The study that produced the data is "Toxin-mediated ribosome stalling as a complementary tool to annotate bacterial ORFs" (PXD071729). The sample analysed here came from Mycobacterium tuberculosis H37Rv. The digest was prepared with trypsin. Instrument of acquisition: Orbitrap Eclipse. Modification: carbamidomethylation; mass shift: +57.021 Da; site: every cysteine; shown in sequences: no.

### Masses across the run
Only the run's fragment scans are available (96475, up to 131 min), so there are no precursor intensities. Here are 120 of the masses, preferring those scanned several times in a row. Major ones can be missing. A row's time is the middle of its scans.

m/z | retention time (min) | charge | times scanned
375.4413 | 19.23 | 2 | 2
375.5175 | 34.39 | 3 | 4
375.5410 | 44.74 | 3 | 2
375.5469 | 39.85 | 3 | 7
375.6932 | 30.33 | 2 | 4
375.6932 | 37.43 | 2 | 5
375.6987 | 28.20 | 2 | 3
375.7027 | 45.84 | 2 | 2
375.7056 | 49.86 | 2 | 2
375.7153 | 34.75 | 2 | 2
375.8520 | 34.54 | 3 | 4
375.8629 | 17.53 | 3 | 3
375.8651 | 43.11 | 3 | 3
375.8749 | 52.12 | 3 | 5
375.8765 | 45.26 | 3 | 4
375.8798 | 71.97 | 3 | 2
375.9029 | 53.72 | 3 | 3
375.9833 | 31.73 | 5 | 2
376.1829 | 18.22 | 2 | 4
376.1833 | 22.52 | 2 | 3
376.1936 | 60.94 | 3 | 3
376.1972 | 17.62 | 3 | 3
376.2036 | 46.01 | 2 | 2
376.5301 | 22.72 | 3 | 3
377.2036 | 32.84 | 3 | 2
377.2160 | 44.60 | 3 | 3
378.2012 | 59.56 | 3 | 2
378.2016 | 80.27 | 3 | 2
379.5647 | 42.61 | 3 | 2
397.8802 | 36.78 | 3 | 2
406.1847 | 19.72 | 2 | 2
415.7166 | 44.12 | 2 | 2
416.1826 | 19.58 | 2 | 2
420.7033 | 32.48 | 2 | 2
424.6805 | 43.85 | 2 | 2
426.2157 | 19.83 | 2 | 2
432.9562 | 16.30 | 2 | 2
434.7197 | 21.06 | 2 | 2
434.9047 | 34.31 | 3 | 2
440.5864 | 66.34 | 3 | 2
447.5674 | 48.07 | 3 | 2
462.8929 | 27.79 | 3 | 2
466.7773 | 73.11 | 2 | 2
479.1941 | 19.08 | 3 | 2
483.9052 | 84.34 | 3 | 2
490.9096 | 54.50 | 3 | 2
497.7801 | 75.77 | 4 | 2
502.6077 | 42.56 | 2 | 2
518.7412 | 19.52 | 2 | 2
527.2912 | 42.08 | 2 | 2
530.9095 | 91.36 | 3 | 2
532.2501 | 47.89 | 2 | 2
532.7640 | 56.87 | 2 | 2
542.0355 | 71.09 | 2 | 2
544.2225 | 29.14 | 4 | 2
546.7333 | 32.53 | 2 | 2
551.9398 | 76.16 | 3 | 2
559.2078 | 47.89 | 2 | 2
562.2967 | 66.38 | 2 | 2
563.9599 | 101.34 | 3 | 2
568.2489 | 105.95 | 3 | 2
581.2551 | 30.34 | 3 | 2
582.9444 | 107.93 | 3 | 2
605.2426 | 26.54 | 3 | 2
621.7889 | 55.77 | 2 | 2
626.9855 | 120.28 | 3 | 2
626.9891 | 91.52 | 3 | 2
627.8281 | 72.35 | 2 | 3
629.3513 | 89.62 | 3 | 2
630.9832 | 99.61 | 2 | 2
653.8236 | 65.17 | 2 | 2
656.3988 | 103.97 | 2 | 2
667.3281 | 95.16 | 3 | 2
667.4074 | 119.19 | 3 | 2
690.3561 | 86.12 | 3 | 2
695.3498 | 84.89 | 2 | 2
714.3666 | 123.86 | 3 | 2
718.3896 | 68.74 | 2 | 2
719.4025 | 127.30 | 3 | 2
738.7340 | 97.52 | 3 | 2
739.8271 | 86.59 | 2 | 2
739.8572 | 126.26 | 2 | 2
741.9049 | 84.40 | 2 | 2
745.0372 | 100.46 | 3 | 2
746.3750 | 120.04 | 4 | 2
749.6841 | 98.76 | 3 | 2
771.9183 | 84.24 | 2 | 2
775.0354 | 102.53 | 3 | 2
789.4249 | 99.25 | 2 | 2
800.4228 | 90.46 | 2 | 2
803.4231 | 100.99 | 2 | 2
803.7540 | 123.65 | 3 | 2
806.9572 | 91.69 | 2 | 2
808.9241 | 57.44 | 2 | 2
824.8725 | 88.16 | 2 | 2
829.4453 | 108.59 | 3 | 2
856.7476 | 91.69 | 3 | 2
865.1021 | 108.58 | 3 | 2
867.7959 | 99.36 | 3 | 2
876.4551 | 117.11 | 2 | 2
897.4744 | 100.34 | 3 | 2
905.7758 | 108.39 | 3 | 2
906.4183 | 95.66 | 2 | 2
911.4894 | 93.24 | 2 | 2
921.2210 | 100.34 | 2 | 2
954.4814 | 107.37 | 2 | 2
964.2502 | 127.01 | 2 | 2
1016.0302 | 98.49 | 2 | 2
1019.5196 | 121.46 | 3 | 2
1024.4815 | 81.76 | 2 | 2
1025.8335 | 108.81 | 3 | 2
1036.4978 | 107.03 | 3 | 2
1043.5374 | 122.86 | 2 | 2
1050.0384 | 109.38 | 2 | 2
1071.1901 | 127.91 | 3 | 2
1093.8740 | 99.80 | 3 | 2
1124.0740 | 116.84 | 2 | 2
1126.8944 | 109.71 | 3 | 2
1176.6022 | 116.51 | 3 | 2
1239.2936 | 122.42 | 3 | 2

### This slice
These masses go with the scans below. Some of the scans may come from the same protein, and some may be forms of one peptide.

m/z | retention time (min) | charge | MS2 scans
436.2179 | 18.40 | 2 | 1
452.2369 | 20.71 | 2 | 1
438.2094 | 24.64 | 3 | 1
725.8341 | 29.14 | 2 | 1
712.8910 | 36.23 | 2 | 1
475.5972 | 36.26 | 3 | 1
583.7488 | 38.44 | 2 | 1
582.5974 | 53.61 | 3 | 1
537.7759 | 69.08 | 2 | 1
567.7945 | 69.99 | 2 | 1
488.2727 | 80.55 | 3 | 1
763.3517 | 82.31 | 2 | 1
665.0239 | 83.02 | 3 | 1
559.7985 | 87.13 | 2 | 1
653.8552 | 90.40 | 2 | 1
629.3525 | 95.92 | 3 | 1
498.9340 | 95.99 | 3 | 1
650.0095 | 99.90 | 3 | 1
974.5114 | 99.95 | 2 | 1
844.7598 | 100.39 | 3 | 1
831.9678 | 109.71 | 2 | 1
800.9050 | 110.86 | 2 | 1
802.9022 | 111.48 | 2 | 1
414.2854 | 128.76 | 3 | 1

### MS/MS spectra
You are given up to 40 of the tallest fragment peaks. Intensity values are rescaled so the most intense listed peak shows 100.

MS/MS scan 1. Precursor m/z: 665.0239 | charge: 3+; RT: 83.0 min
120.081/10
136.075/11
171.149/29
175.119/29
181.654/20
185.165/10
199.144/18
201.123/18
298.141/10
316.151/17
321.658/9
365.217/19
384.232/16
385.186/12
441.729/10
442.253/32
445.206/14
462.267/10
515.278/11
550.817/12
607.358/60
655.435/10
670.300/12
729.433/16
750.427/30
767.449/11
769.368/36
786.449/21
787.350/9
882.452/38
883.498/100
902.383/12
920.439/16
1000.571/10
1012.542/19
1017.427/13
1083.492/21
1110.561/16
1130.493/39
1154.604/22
Peak labels: y1 = 175.119, y4 = 462.267, y7 = 729.433, y7(2+) = 365.217, y8 = 786.449, y9 = 883.498, y9(2+) = 442.253, y10 = 1012.542, b6 = 670.300, b7 = 769.368, b7(2+) = 385.186, b8 = 882.452, b8(2+) = 441.729, b10 = 1110.561, internal SI = 201.123
Best candidate: HQGM(ox)SIVLVEPGPGLTVSR (99%)
From: Probable acyl-CoA dehydrogenase FadE3 (fadE3, P96397)

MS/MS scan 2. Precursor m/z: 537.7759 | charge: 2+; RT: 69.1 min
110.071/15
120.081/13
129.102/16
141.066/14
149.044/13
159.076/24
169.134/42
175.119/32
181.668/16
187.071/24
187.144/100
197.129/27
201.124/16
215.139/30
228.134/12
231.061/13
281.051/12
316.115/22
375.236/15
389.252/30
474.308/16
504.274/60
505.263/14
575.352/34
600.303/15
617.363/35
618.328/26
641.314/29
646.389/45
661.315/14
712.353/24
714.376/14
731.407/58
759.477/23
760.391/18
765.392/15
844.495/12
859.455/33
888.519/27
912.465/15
Peak labels: y1 = 175.119, y3 = 389.252, y4 = 504.274, y5 = 617.363, y6 = 731.407, y7 = 844.495, b2 = 231.061, y6-NH3 = 714.376
Best candidate: DDLNIDLTR (99%)
From: Acyl carrier protein MbtL (mbtL, P9WQF1)
Probably mixed in: GEELATVLSR [z=2] - b2 = 187.071, b3 = 316.115, y3 = 375.236, y4 = 474.308, y5 = 575.352, y6 = 646.389, y7 = 759.477, y8 = 888.519

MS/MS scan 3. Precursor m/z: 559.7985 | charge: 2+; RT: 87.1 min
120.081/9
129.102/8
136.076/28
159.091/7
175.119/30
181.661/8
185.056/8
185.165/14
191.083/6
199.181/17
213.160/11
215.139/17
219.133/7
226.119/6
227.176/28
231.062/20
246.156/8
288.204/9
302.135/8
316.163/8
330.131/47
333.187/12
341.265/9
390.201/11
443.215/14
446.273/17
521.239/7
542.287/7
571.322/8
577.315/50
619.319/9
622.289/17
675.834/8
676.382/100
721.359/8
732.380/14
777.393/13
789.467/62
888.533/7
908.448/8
Peak labels: y1 = 175.119, y2 = 246.156, y3 = 333.187, y4 = 446.273, y5 = 577.315, y6 = 676.382, y7 = 789.467, y8 = 888.533, b2 = 231.062, b3 = 330.131, b4 = 443.215, b5 = 542.287, y3-NH3 = 316.163, a3 = 302.135, internal VI-CO = 185.165, internal VI = 213.160
Best candidate: DDVIVMLSAR (99%)
From: Conserved alanine rich protein (Rv2844, I6Y1V1)

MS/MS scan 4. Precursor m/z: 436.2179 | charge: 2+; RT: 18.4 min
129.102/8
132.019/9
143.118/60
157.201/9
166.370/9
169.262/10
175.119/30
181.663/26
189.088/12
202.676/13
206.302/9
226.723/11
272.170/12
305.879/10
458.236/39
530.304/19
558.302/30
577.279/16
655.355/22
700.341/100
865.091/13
Peak labels: y1 = 175.119, y2 = 272.170, y5 = 558.302, y6 = 655.355, a2 = 189.088
Best candidate: TDPNATPR (80%)
From: Probable acyl-CoA dehydrogenase FadE3 (fadE3, P96397), if the peptide is right

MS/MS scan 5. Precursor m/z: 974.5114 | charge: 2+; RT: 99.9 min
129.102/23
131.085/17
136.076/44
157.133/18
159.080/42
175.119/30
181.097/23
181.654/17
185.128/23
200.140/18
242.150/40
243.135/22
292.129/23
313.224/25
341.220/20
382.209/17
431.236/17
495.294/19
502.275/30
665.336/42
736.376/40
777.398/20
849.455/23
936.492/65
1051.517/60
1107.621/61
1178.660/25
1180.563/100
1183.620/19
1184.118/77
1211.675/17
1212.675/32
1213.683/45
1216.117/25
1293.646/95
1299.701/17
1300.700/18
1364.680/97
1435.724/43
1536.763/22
Peak labels: y1 = 175.119, y3 = 431.236, y4 = 502.275, y5 = 665.336, y6 = 736.376, y7 = 849.455, y8 = 936.492, y9 = 1051.517, y10 = 1180.563, y11 = 1293.646, y12 = 1364.680, y13 = 1435.724, y14 = 1536.763, b2 = 185.128, b3 = 242.150, b4 = 341.220, b6-H2O = 495.294, a2 = 157.133, a4 = 313.224, internal LE = 243.135, imm Y = 136.076
Best candidate: ALGVATAALEDSLAYAQQR (99%)
From: Probable acyl-CoA dehydrogenase FadE3 (fadE3, P96397)

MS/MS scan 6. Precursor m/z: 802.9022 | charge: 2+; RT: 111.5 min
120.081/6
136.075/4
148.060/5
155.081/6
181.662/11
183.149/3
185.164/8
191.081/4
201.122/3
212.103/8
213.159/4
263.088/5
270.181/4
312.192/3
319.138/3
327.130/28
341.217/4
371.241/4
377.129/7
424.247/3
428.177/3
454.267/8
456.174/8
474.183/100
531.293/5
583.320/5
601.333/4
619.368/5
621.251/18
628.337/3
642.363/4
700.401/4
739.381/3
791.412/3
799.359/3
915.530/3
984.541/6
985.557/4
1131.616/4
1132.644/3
Peak labels: y1 = 148.060, y2 = 263.088, y4 = 377.129, y5 = 474.183, y6 = 621.251, b2 = 213.159, b3 = 270.181, b4 = 341.217, b5 = 531.293, b6 = 628.337, b10 = 984.541, b11 = 1131.616, y5-H2O = 456.174, a2 = 185.164, internal PG = 155.081, internal PGG = 212.103, internal PIT = 312.192, internal GAW(kyn) = 319.138, internal PGGD = 327.130, internal PITAA = 454.267, internal PITAAF = 601.333, imm F = 120.081
Best candidate: VLGAW(kyn)PITAAFPGGDE (90%)
From: Conserved alanine rich protein (Rv2844, I6Y1V1)

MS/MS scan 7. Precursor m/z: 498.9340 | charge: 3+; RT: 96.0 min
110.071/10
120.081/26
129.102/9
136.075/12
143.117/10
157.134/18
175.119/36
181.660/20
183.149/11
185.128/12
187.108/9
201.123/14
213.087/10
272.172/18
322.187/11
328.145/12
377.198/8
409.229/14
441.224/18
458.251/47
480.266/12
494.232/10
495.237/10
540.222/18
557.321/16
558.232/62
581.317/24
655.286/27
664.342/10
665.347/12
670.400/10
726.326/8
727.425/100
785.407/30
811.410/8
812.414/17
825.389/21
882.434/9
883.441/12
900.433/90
Peak labels: y1 = 175.119, y3 = 458.251, y4 = 557.321, y5 = 670.400, y6 = 727.425, b5 = 558.232, b6 = 655.286, b6(2+) = 328.145, b8 = 825.389, y3-NH3 = 441.224, b5-H2O = 540.222, internal DP = 213.087, imm H = 110.071, imm F = 120.081
Best candidate: HFASDPIGLVPWR (99%)
From: carbonic anhydrase (Rv3273, P96878)

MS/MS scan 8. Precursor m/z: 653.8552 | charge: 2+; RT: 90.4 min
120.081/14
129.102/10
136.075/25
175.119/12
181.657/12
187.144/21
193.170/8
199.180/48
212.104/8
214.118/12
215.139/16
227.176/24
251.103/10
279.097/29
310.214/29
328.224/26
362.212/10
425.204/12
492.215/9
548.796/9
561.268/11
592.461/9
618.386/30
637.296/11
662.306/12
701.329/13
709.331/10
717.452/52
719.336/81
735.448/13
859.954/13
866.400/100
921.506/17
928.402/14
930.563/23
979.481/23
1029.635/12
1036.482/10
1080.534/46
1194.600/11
Peak labels: y1 = 175.119, y4 = 561.268, y5 = 662.306, y6 = 719.336, y7 = 866.400, y8 = 979.481, y9 = 1080.534, b2 = 227.176, b3 = 328.224, y6-H2O = 701.329, b3-H2O = 310.214, a2 = 199.180, internal LT-CO = 187.144, internal LT = 215.139, imm F = 120.081
Best candidate: LLTLFGTEEQR (99%)
From: Probable acyl-CoA dehydrogenase FadE3 (fadE3, P96397)
Probably mixed in: YDVNVVGLTLSK [z=2] - b2 = 279.097, y6 = 618.386, y7 = 717.452, y9 = 930.563, y10 = 1029.635

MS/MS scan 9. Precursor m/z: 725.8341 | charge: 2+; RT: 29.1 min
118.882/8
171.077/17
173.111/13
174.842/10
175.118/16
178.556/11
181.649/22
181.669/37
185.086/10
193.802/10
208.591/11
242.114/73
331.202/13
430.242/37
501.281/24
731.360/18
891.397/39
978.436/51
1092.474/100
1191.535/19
Peak labels: y1 = 175.118, y4 = 430.242, y5 = 501.281, y7 = 731.360, y8 = 891.397, y9 = 978.436, y10 = 1092.474, y11 = 1191.535, b2-H2O = 171.077, b3-H2O = 242.114
Best candidate: STAVNSCTEAPASR (99%)
From: carbonic anhydrase (Rv3273, P96878)

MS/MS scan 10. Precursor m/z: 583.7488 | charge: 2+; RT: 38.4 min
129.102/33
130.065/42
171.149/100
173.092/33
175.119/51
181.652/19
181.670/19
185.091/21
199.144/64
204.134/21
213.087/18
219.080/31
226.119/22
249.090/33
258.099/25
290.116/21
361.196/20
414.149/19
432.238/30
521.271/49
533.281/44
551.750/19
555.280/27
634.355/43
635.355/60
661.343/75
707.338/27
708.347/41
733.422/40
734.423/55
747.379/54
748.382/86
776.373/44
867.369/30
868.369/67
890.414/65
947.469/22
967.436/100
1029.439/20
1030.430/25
Peak labels: y1 = 175.119, y2 = 361.196, y3 = 432.238, y4 = 533.281, y6 = 661.343, y7 = 776.373, y8 = 890.414, b2-CH4SO = 213.087, a2 = 249.090, precursor-CH4SO(2+) = 551.750
Best candidate: M(ox)ENDGATAWR (99%)
From: Conserved alanine rich protein (Rv2844, I6Y1V1)

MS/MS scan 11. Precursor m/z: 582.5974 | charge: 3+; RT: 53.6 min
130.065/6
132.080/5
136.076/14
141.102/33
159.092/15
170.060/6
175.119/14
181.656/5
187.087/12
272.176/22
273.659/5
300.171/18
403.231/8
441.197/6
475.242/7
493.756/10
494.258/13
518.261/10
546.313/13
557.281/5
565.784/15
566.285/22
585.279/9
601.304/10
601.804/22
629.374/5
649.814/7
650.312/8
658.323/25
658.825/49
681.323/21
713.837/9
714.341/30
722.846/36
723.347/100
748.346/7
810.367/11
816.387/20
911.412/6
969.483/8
Peak labels: y1 = 175.119, y3 = 403.231, y4 = 518.261, y5 = 681.323, y6 = 810.367, y7 = 911.412, b6 = 585.279, b7 = 748.346, a6 = 557.281, imm Y = 136.076
Best candidate: IHGGYGYSTEYDVER (99%)
From: Probable acyl-CoA dehydrogenase FadE3 (fadE3, P96397)

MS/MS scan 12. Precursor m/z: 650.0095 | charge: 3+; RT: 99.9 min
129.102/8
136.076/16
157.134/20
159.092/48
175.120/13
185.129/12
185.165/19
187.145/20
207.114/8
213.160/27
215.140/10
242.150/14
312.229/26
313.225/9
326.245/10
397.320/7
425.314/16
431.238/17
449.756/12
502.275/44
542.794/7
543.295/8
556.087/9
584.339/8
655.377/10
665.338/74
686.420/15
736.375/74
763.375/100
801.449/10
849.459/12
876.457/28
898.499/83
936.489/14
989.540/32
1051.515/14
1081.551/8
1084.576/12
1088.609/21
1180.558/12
Same neutral mass as scan 5, at another charge and at about the same time. Recurring here: scan 5's y3, y4, y5, y6, y7, y8, y9 and y10.
Peak labels: y1 = 175.120, y3 = 431.238, y4 = 502.275, y5 = 665.338, y6 = 736.375, y7 = 849.459, y8 = 936.489, y9 = 1051.515, y10 = 1180.558, b2 = 185.129, b3 = 242.150, b7 = 584.339, b8 = 655.377, b12-H2O = 1081.551, a2 = 157.134, imm Y = 136.076
Best candidate: ALGVATAALEDSLAYAQQR (99%)
From: Probable acyl-CoA dehydrogenase FadE3 (fadE3, P96397)
Probably mixed in: VLVIIPTFNER [z=2] - b2 = 213.160, b3 = 312.229, b4 = 425.314, y6 = 763.375, y7 = 876.457, y8 = 989.540, y9 = 1088.609

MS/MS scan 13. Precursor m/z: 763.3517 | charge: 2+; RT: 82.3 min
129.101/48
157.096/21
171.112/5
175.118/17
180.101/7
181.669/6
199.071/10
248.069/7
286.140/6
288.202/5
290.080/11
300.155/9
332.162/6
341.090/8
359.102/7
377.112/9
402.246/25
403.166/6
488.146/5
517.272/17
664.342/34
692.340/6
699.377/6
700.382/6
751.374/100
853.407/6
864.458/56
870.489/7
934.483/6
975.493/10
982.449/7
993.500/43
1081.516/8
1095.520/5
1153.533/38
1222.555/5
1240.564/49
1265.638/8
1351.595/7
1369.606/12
Peak labels: y1 = 175.118, y2 = 288.202, y3 = 402.246, y4 = 517.272, y5 = 664.342, y6 = 751.374, y7 = 864.458, y8 = 993.500, y9 = 1153.533, y10 = 1240.564, y11 = 1369.606, b2 = 157.096, b3 = 286.140, b12 = 1351.595, y8-H2O = 975.493, y10-H2O = 1222.555, a2 = 129.101, internal SC = 248.069, internal CE = 290.080, internal ESC-H2O = 359.102, internal ESC = 377.112, internal CEL = 403.166
Best candidate: GVESCELSFDNLR (99%)
From: Probable acyl-CoA dehydrogenase FadE3 (fadE3, P96397)
Probably mixed in: LM(ox)ALVEYSADEIR [z=2] - b3 = 332.162, y7 = 853.407, y8 = 982.449, y9 = 1081.516, y11 = 1265.638

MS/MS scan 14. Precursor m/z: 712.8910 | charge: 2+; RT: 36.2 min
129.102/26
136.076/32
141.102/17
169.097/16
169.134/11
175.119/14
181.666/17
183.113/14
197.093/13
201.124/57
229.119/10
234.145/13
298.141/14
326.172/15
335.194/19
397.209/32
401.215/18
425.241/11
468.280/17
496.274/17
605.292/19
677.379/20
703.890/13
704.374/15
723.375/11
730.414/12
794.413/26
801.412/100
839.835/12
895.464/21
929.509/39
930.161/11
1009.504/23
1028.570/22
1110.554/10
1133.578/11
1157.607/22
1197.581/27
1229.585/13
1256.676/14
Peak labels: y2 = 234.145, y6 = 605.292, y8 = 801.412, y8(2+) = 401.215, y9 = 929.509, y10 = 1028.570, y11 = 1157.607, y12 = 1256.676, y13(2+) = 677.379, b2 = 169.097, b4 = 397.209, b5 = 496.274, y1-H2O = 129.102, a2 = 141.102, a5 = 468.280, precursor-H2O(2+) = 703.890, precursor-NH3(2+) = 704.374, internal PVE = 326.172, internal PVEV = 425.241
Best candidate: APVEVKPVGGEQSK (99%)
From: carbonic anhydrase (Rv3273, P96878)
Probably mixed in: EVSTNTAM(ox)IQTSK [z=2] - b2 = 229.119, y3 = 335.194, y6 = 723.375, y7 = 794.413, y9 = 1009.504, y10 = 1110.554, y11 = 1197.581

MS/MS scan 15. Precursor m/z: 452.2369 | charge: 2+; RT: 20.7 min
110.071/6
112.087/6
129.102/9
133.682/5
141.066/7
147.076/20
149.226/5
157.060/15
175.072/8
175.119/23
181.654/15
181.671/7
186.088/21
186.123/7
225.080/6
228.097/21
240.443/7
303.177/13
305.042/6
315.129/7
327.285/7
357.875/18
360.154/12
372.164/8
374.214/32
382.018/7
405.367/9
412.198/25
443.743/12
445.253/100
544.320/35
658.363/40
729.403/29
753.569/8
Peak labels: y1 = 175.119, y3 = 303.177, y4 = 374.214, y5 = 445.253, y6 = 544.320, y7 = 658.363, y8 = 729.403, b2 = 175.072, b4 = 360.154, b2-H2O = 157.060, b3-H2O = 228.097, a2 = 147.076, internal AN = 186.088, imm R-NH3 = 112.087
Best candidate: SSANVAAGAR (99%)
From: carbonic anhydrase (Rv3273, P96878)

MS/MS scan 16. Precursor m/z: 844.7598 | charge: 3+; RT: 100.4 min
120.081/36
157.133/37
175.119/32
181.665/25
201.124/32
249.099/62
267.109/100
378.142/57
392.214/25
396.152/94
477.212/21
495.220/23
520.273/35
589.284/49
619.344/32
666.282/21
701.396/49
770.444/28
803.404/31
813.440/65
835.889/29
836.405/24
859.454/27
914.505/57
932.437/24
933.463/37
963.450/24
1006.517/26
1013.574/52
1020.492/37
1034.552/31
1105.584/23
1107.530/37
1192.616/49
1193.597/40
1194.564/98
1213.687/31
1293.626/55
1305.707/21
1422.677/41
Peak labels: y1 = 175.119, y6 = 701.396, y8 = 914.505, y9 = 1013.574, y11 = 1213.687
Best candidate: SAESAGYPEADQLSIVNVAVQVER (90%)
From: carbonic anhydrase (Rv3273, P96878)
Probably mixed in: LGLVLSAYTPVDGVVGK [z=2] - y8 = 770.444, y10 = 1034.552, y11 = 1105.584, y12 = 1192.616, y13 = 1305.707

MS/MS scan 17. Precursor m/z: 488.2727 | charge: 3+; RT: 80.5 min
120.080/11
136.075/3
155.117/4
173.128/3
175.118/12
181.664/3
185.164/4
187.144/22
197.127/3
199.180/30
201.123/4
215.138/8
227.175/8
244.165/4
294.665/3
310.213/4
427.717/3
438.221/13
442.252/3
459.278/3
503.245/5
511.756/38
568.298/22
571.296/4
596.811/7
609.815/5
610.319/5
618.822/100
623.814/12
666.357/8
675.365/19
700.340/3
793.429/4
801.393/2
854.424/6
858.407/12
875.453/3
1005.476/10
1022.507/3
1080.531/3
Compared with scan 8, the neutral mass is about 156.10 Da heavier. The peaks in common include that scan's b2 and y1. Shifted by that mass: scan 8's y7 to 1022.507 (y8 here).
Peak labels: y1 = 175.118, y3 = 459.278, y4(2+) = 294.665, y7(2+) = 438.221, y8 = 1022.507, y8(2+) = 511.756, y9(2+) = 568.298, y10(2+) = 618.822, y11(2+) = 675.365, b2 = 227.175, y3-NH3 = 442.252, y4-NH3 = 571.296, y5-NH3 = 700.340, y6-NH3 = 801.393, y7-NH3 = 858.407, y8-NH3 = 1005.476, y8-NH3(2+) = 503.245, y10-H2O(2+) = 609.815, y11-H2O(2+) = 666.357, b3-H2O = 310.213, a2 = 199.180, internal LT-CO = 187.144, internal LT-H2O = 197.127, internal LT = 215.138, imm F = 120.080, y10-H2O(2+) 13C = 610.319
Best candidate: LLTLFGTEEQRR (99%)
From: Probable acyl-CoA dehydrogenase FadE3 (fadE3, P96397)

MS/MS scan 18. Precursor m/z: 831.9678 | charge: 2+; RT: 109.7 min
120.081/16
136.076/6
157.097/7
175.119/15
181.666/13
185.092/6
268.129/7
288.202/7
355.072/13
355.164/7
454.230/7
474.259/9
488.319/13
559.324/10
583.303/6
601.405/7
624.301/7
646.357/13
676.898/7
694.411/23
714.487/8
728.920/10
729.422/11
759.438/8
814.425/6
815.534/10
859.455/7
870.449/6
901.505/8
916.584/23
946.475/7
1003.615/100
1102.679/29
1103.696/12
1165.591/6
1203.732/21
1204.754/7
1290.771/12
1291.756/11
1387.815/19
Peak labels: y1 = 175.119, y2 = 288.202, y4 = 488.319, y5 = 601.405, y6 = 714.487, y7 = 815.534, y8 = 916.584, y9 = 1003.615, y10 = 1102.679, y11 = 1203.732, y12 = 1290.771, y13 = 1387.815, y13(2+) = 694.411, y14-H2O(2+) = 728.920, y14-NH3(2+) = 729.422, b4-H2O = 355.164, internal SP-CO = 157.097, internal SP = 185.092
Best candidate: TSSPSTVSTTLLSILR (99%)
From: Acyl carrier protein MbtL (mbtL, P9WQF1)

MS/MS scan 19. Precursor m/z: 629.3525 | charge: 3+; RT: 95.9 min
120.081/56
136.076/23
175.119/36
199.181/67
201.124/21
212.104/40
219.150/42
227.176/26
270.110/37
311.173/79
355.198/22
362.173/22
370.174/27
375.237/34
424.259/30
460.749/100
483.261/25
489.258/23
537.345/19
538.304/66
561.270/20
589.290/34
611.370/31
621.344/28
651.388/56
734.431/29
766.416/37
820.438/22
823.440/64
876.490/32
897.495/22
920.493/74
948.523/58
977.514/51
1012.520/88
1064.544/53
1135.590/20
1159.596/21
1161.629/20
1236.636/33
Peak labels: y1 = 175.119, y3 = 375.237, y4 = 538.304, y5 = 651.388, y6 = 766.416, y7 = 823.440, y8 = 920.493, y8(2+) = 460.749, y9 = 977.514, y9(2+) = 489.258, y10 = 1064.544, y11 = 1135.590, y12 = 1236.636, b2 = 227.176, b5 = 537.345, a2 = 199.181, internal TV = 201.124, internal PN = 212.104, internal PGD = 270.110, internal PNV = 311.173, internal LPNV = 424.259, imm Y = 136.076
Best candidate: ILPNVITASGPGDLYTVR (99%)
From: carbonic anhydrase (Rv3273, P96878)
Probably mixed in: VFDYLM(ox)VSLR [z=2] - b3 = 362.173, y5 = 621.344, y6 = 734.431, y7 = 897.495, y8 = 1012.520, y9 = 1159.596

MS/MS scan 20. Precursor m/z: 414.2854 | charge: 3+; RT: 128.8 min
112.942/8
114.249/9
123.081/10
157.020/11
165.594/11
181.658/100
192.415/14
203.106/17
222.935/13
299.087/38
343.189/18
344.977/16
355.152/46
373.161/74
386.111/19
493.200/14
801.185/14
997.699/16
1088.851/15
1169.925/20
Peak labels: no assignments
Best candidate: not identified

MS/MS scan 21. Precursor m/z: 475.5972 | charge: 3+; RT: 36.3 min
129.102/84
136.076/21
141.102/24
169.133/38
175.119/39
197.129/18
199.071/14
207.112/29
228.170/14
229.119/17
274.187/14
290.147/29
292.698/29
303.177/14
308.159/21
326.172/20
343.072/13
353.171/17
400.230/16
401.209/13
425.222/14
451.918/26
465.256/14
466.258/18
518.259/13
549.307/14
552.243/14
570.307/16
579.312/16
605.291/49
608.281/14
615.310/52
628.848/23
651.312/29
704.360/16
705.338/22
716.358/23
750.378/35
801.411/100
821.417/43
Same neutral mass as scan 14, at another charge and at about the same time. The peaks in common include scan 14's y6, y8 and y8(2+).
Peak labels: y6 = 605.291, y7 = 704.360, y8 = 801.411, y8(2+) = 401.209, y9(2+) = 465.256, y11(2+) = 579.312, y12(2+) = 628.848, y13(3+) = 451.918, y1-H2O = 129.102, y11-H2O(2+) = 570.307, a2 = 141.102, internal PVE-H2O = 308.159, internal PVE = 326.172
Best candidate: APVEVKPVGGEQSK (90%)
From: carbonic anhydrase (Rv3273, P96878)

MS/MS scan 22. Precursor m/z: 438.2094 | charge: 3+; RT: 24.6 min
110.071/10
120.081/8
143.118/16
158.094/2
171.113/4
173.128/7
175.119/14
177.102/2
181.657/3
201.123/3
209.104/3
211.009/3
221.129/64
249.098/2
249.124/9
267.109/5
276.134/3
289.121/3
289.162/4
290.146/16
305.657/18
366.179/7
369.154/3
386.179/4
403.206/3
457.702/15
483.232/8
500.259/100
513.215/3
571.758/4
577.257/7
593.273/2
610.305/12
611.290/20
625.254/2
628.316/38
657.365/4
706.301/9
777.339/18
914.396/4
Peak labels: y1 = 175.119, y2 = 290.146, y5 = 577.257, y6 = 706.301, y7 = 777.339, y8 = 914.396, y8(2+) = 457.702, y10(2+) = 571.758, b2 = 171.113, y1-NH3 = 158.094, y9-H2O(2+) = 513.215, a2 = 143.118, internal VEH = 366.179, imm H = 110.071
Best candidate: AVVEHAETADDR (99%)
From: Conserved alanine rich protein (Rv2844, I6Y1V1)

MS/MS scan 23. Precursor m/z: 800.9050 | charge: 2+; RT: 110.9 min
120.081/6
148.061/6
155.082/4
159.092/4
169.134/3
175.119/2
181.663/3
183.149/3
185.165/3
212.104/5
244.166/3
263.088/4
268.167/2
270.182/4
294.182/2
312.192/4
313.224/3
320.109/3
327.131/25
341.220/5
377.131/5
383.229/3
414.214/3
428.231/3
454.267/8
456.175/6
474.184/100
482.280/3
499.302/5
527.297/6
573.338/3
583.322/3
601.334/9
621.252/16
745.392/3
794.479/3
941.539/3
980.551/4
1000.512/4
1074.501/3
Relative to scan 6, the neutral mass is about 3.99 Da lighter. Recurring here: scan 6's b3, b4, y1, y2, y4, y5 and y6. Shifted by that mass: that scan's b5 to 527.297, b10 to 980.551.
Peak labels: y1 = 148.061, y2 = 263.088, y3 = 320.109, y4 = 377.131, y5 = 474.184, y6 = 621.252, b3 = 270.182, b4 = 341.220, b5 = 527.297, b10 = 980.551, y5-H2O = 456.175, a2 = 185.165, a4 = 313.224, a5 = 499.302, internal PG = 155.082, internal PGG = 212.104, internal PIT-H2O = 294.182, internal PIT = 312.192, internal PGGD = 327.131, internal PITA = 383.229, internal LGAW = 428.231, internal PITAA = 454.267, internal PITAAF = 601.334, imm F = 120.081, imm W = 159.092
Best candidate: VLGAWPITAAFPGGDE (99%)
From: Conserved alanine rich protein (Rv2844, I6Y1V1)

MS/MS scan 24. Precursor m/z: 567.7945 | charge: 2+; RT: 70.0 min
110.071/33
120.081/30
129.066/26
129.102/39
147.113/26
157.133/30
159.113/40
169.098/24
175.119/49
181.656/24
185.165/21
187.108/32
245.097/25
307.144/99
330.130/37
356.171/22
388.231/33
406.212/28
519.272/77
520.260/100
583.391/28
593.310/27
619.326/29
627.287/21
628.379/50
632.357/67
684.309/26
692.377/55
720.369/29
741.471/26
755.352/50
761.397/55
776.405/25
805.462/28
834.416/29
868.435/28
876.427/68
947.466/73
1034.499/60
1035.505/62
Against scan 3, the neutral mass is about 15.99 Da heavier. Recurring here: that scan's b3 and y1. Moved by the same mass: that scan's y5 to 593.310, y6 to 692.377, y7 to 805.462.
Peak labels: y1 = 175.119, y5 = 593.310, y6 = 692.377, y7 = 805.462, b3 = 330.130, y6-CH4SO = 628.379
Best candidate: DDVIVM(ox)LSAR (90%)
From: Conserved alanine rich protein (Rv2844, I6Y1V1)
Probably mixed in: GAEAFHAALNTVNVCK [z=3] - b2 = 129.066, y1 = 147.113, y2 = 307.144, y3 = 406.212, y5 = 619.326, b7 = 684.309, y6 = 720.369, b8 = 755.352, y7 = 834.416, b9 = 868.435

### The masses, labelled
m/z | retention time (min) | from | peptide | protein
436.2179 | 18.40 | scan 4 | TDPNATPR (uncertain) | fadE3, if the peptide is right
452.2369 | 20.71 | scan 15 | SSANVAAGAR | carbonic anhydrase (P96878)
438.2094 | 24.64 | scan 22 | AVVEHAETADDR | Conserved alanine rich protein (I6Y1V1)
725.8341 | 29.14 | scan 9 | STAVNSCTEAPASR | carbonic anhydrase (P96878)
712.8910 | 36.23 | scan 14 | APVEVKPVGGEQSK | carbonic anhydrase (P96878)
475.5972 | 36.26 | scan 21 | APVEVKPVGGEQSK | carbonic anhydrase (P96878)
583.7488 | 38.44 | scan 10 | M(ox)ENDGATAWR | Conserved alanine rich protein (I6Y1V1)
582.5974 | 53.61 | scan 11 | IHGGYGYSTEYDVER | fadE3
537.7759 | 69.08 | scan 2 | DDLNIDLTR | mbtL
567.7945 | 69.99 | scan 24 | DDVIVM(ox)LSAR | Conserved alanine rich protein (I6Y1V1)
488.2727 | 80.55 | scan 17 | LLTLFGTEEQRR | fadE3
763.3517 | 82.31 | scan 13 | GVESCELSFDNLR | fadE3
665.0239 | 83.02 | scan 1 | HQGM(ox)SIVLVEPGPGLTVSR | fadE3
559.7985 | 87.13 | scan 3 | DDVIVMLSAR | Conserved alanine rich protein (I6Y1V1)
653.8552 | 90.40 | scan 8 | LLTLFGTEEQR | fadE3
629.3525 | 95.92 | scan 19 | ILPNVITASGPGDLYTVR | carbonic anhydrase (P96878)
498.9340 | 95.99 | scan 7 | HFASDPIGLVPWR | carbonic anhydrase (P96878)
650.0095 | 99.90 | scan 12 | ALGVATAALEDSLAYAQQR | fadE3
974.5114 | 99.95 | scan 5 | ALGVATAALEDSLAYAQQR | fadE3
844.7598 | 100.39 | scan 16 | SAESAGYPEADQLSIVNVAVQVER | carbonic anhydrase (P96878)
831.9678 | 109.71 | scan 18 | TSSPSTVSTTLLSILR | mbtL
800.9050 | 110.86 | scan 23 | VLGAWPITAAFPGGDE | Conserved alanine rich protein (I6Y1V1)
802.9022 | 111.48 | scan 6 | VLGAW(kyn)PITAAFPGGDE | Conserved alanine rich protein (I6Y1V1)
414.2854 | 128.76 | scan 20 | no label | -

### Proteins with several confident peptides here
- Scans 1, 5, 8, 11, 12, 13 and 17: 6 peptides of Probable acyl-CoA dehydrogenase FadE3 (fadE3, P96397). These scans cover residues 96-107, 183-201, 210-222, 255-273 and 342-356 of its 357 residues. Scan 4 may belong here too.
- Scans 2 and 18: 2 peptides of Acyl carrier protein MbtL (mbtL, P9WQF1). These scans cover residues 2-26 of its 84 residues.
- Scans 3, 6, 10, 22, 23 and 24: 4 peptides of Conserved alanine rich protein (Rv2844, I6Y1V1). These scans cover residues 67-76, 106-127 and 147-162 of its 162 residues.
- Scans 7, 9, 14, 15, 16, 19 and 21: 6 peptides of carbonic anhydrase (Rv3273, P96878). These scans cover residues 10-23, 326-335, 429-442, 525-537, 589-606 and 686-709 of its 764 residues.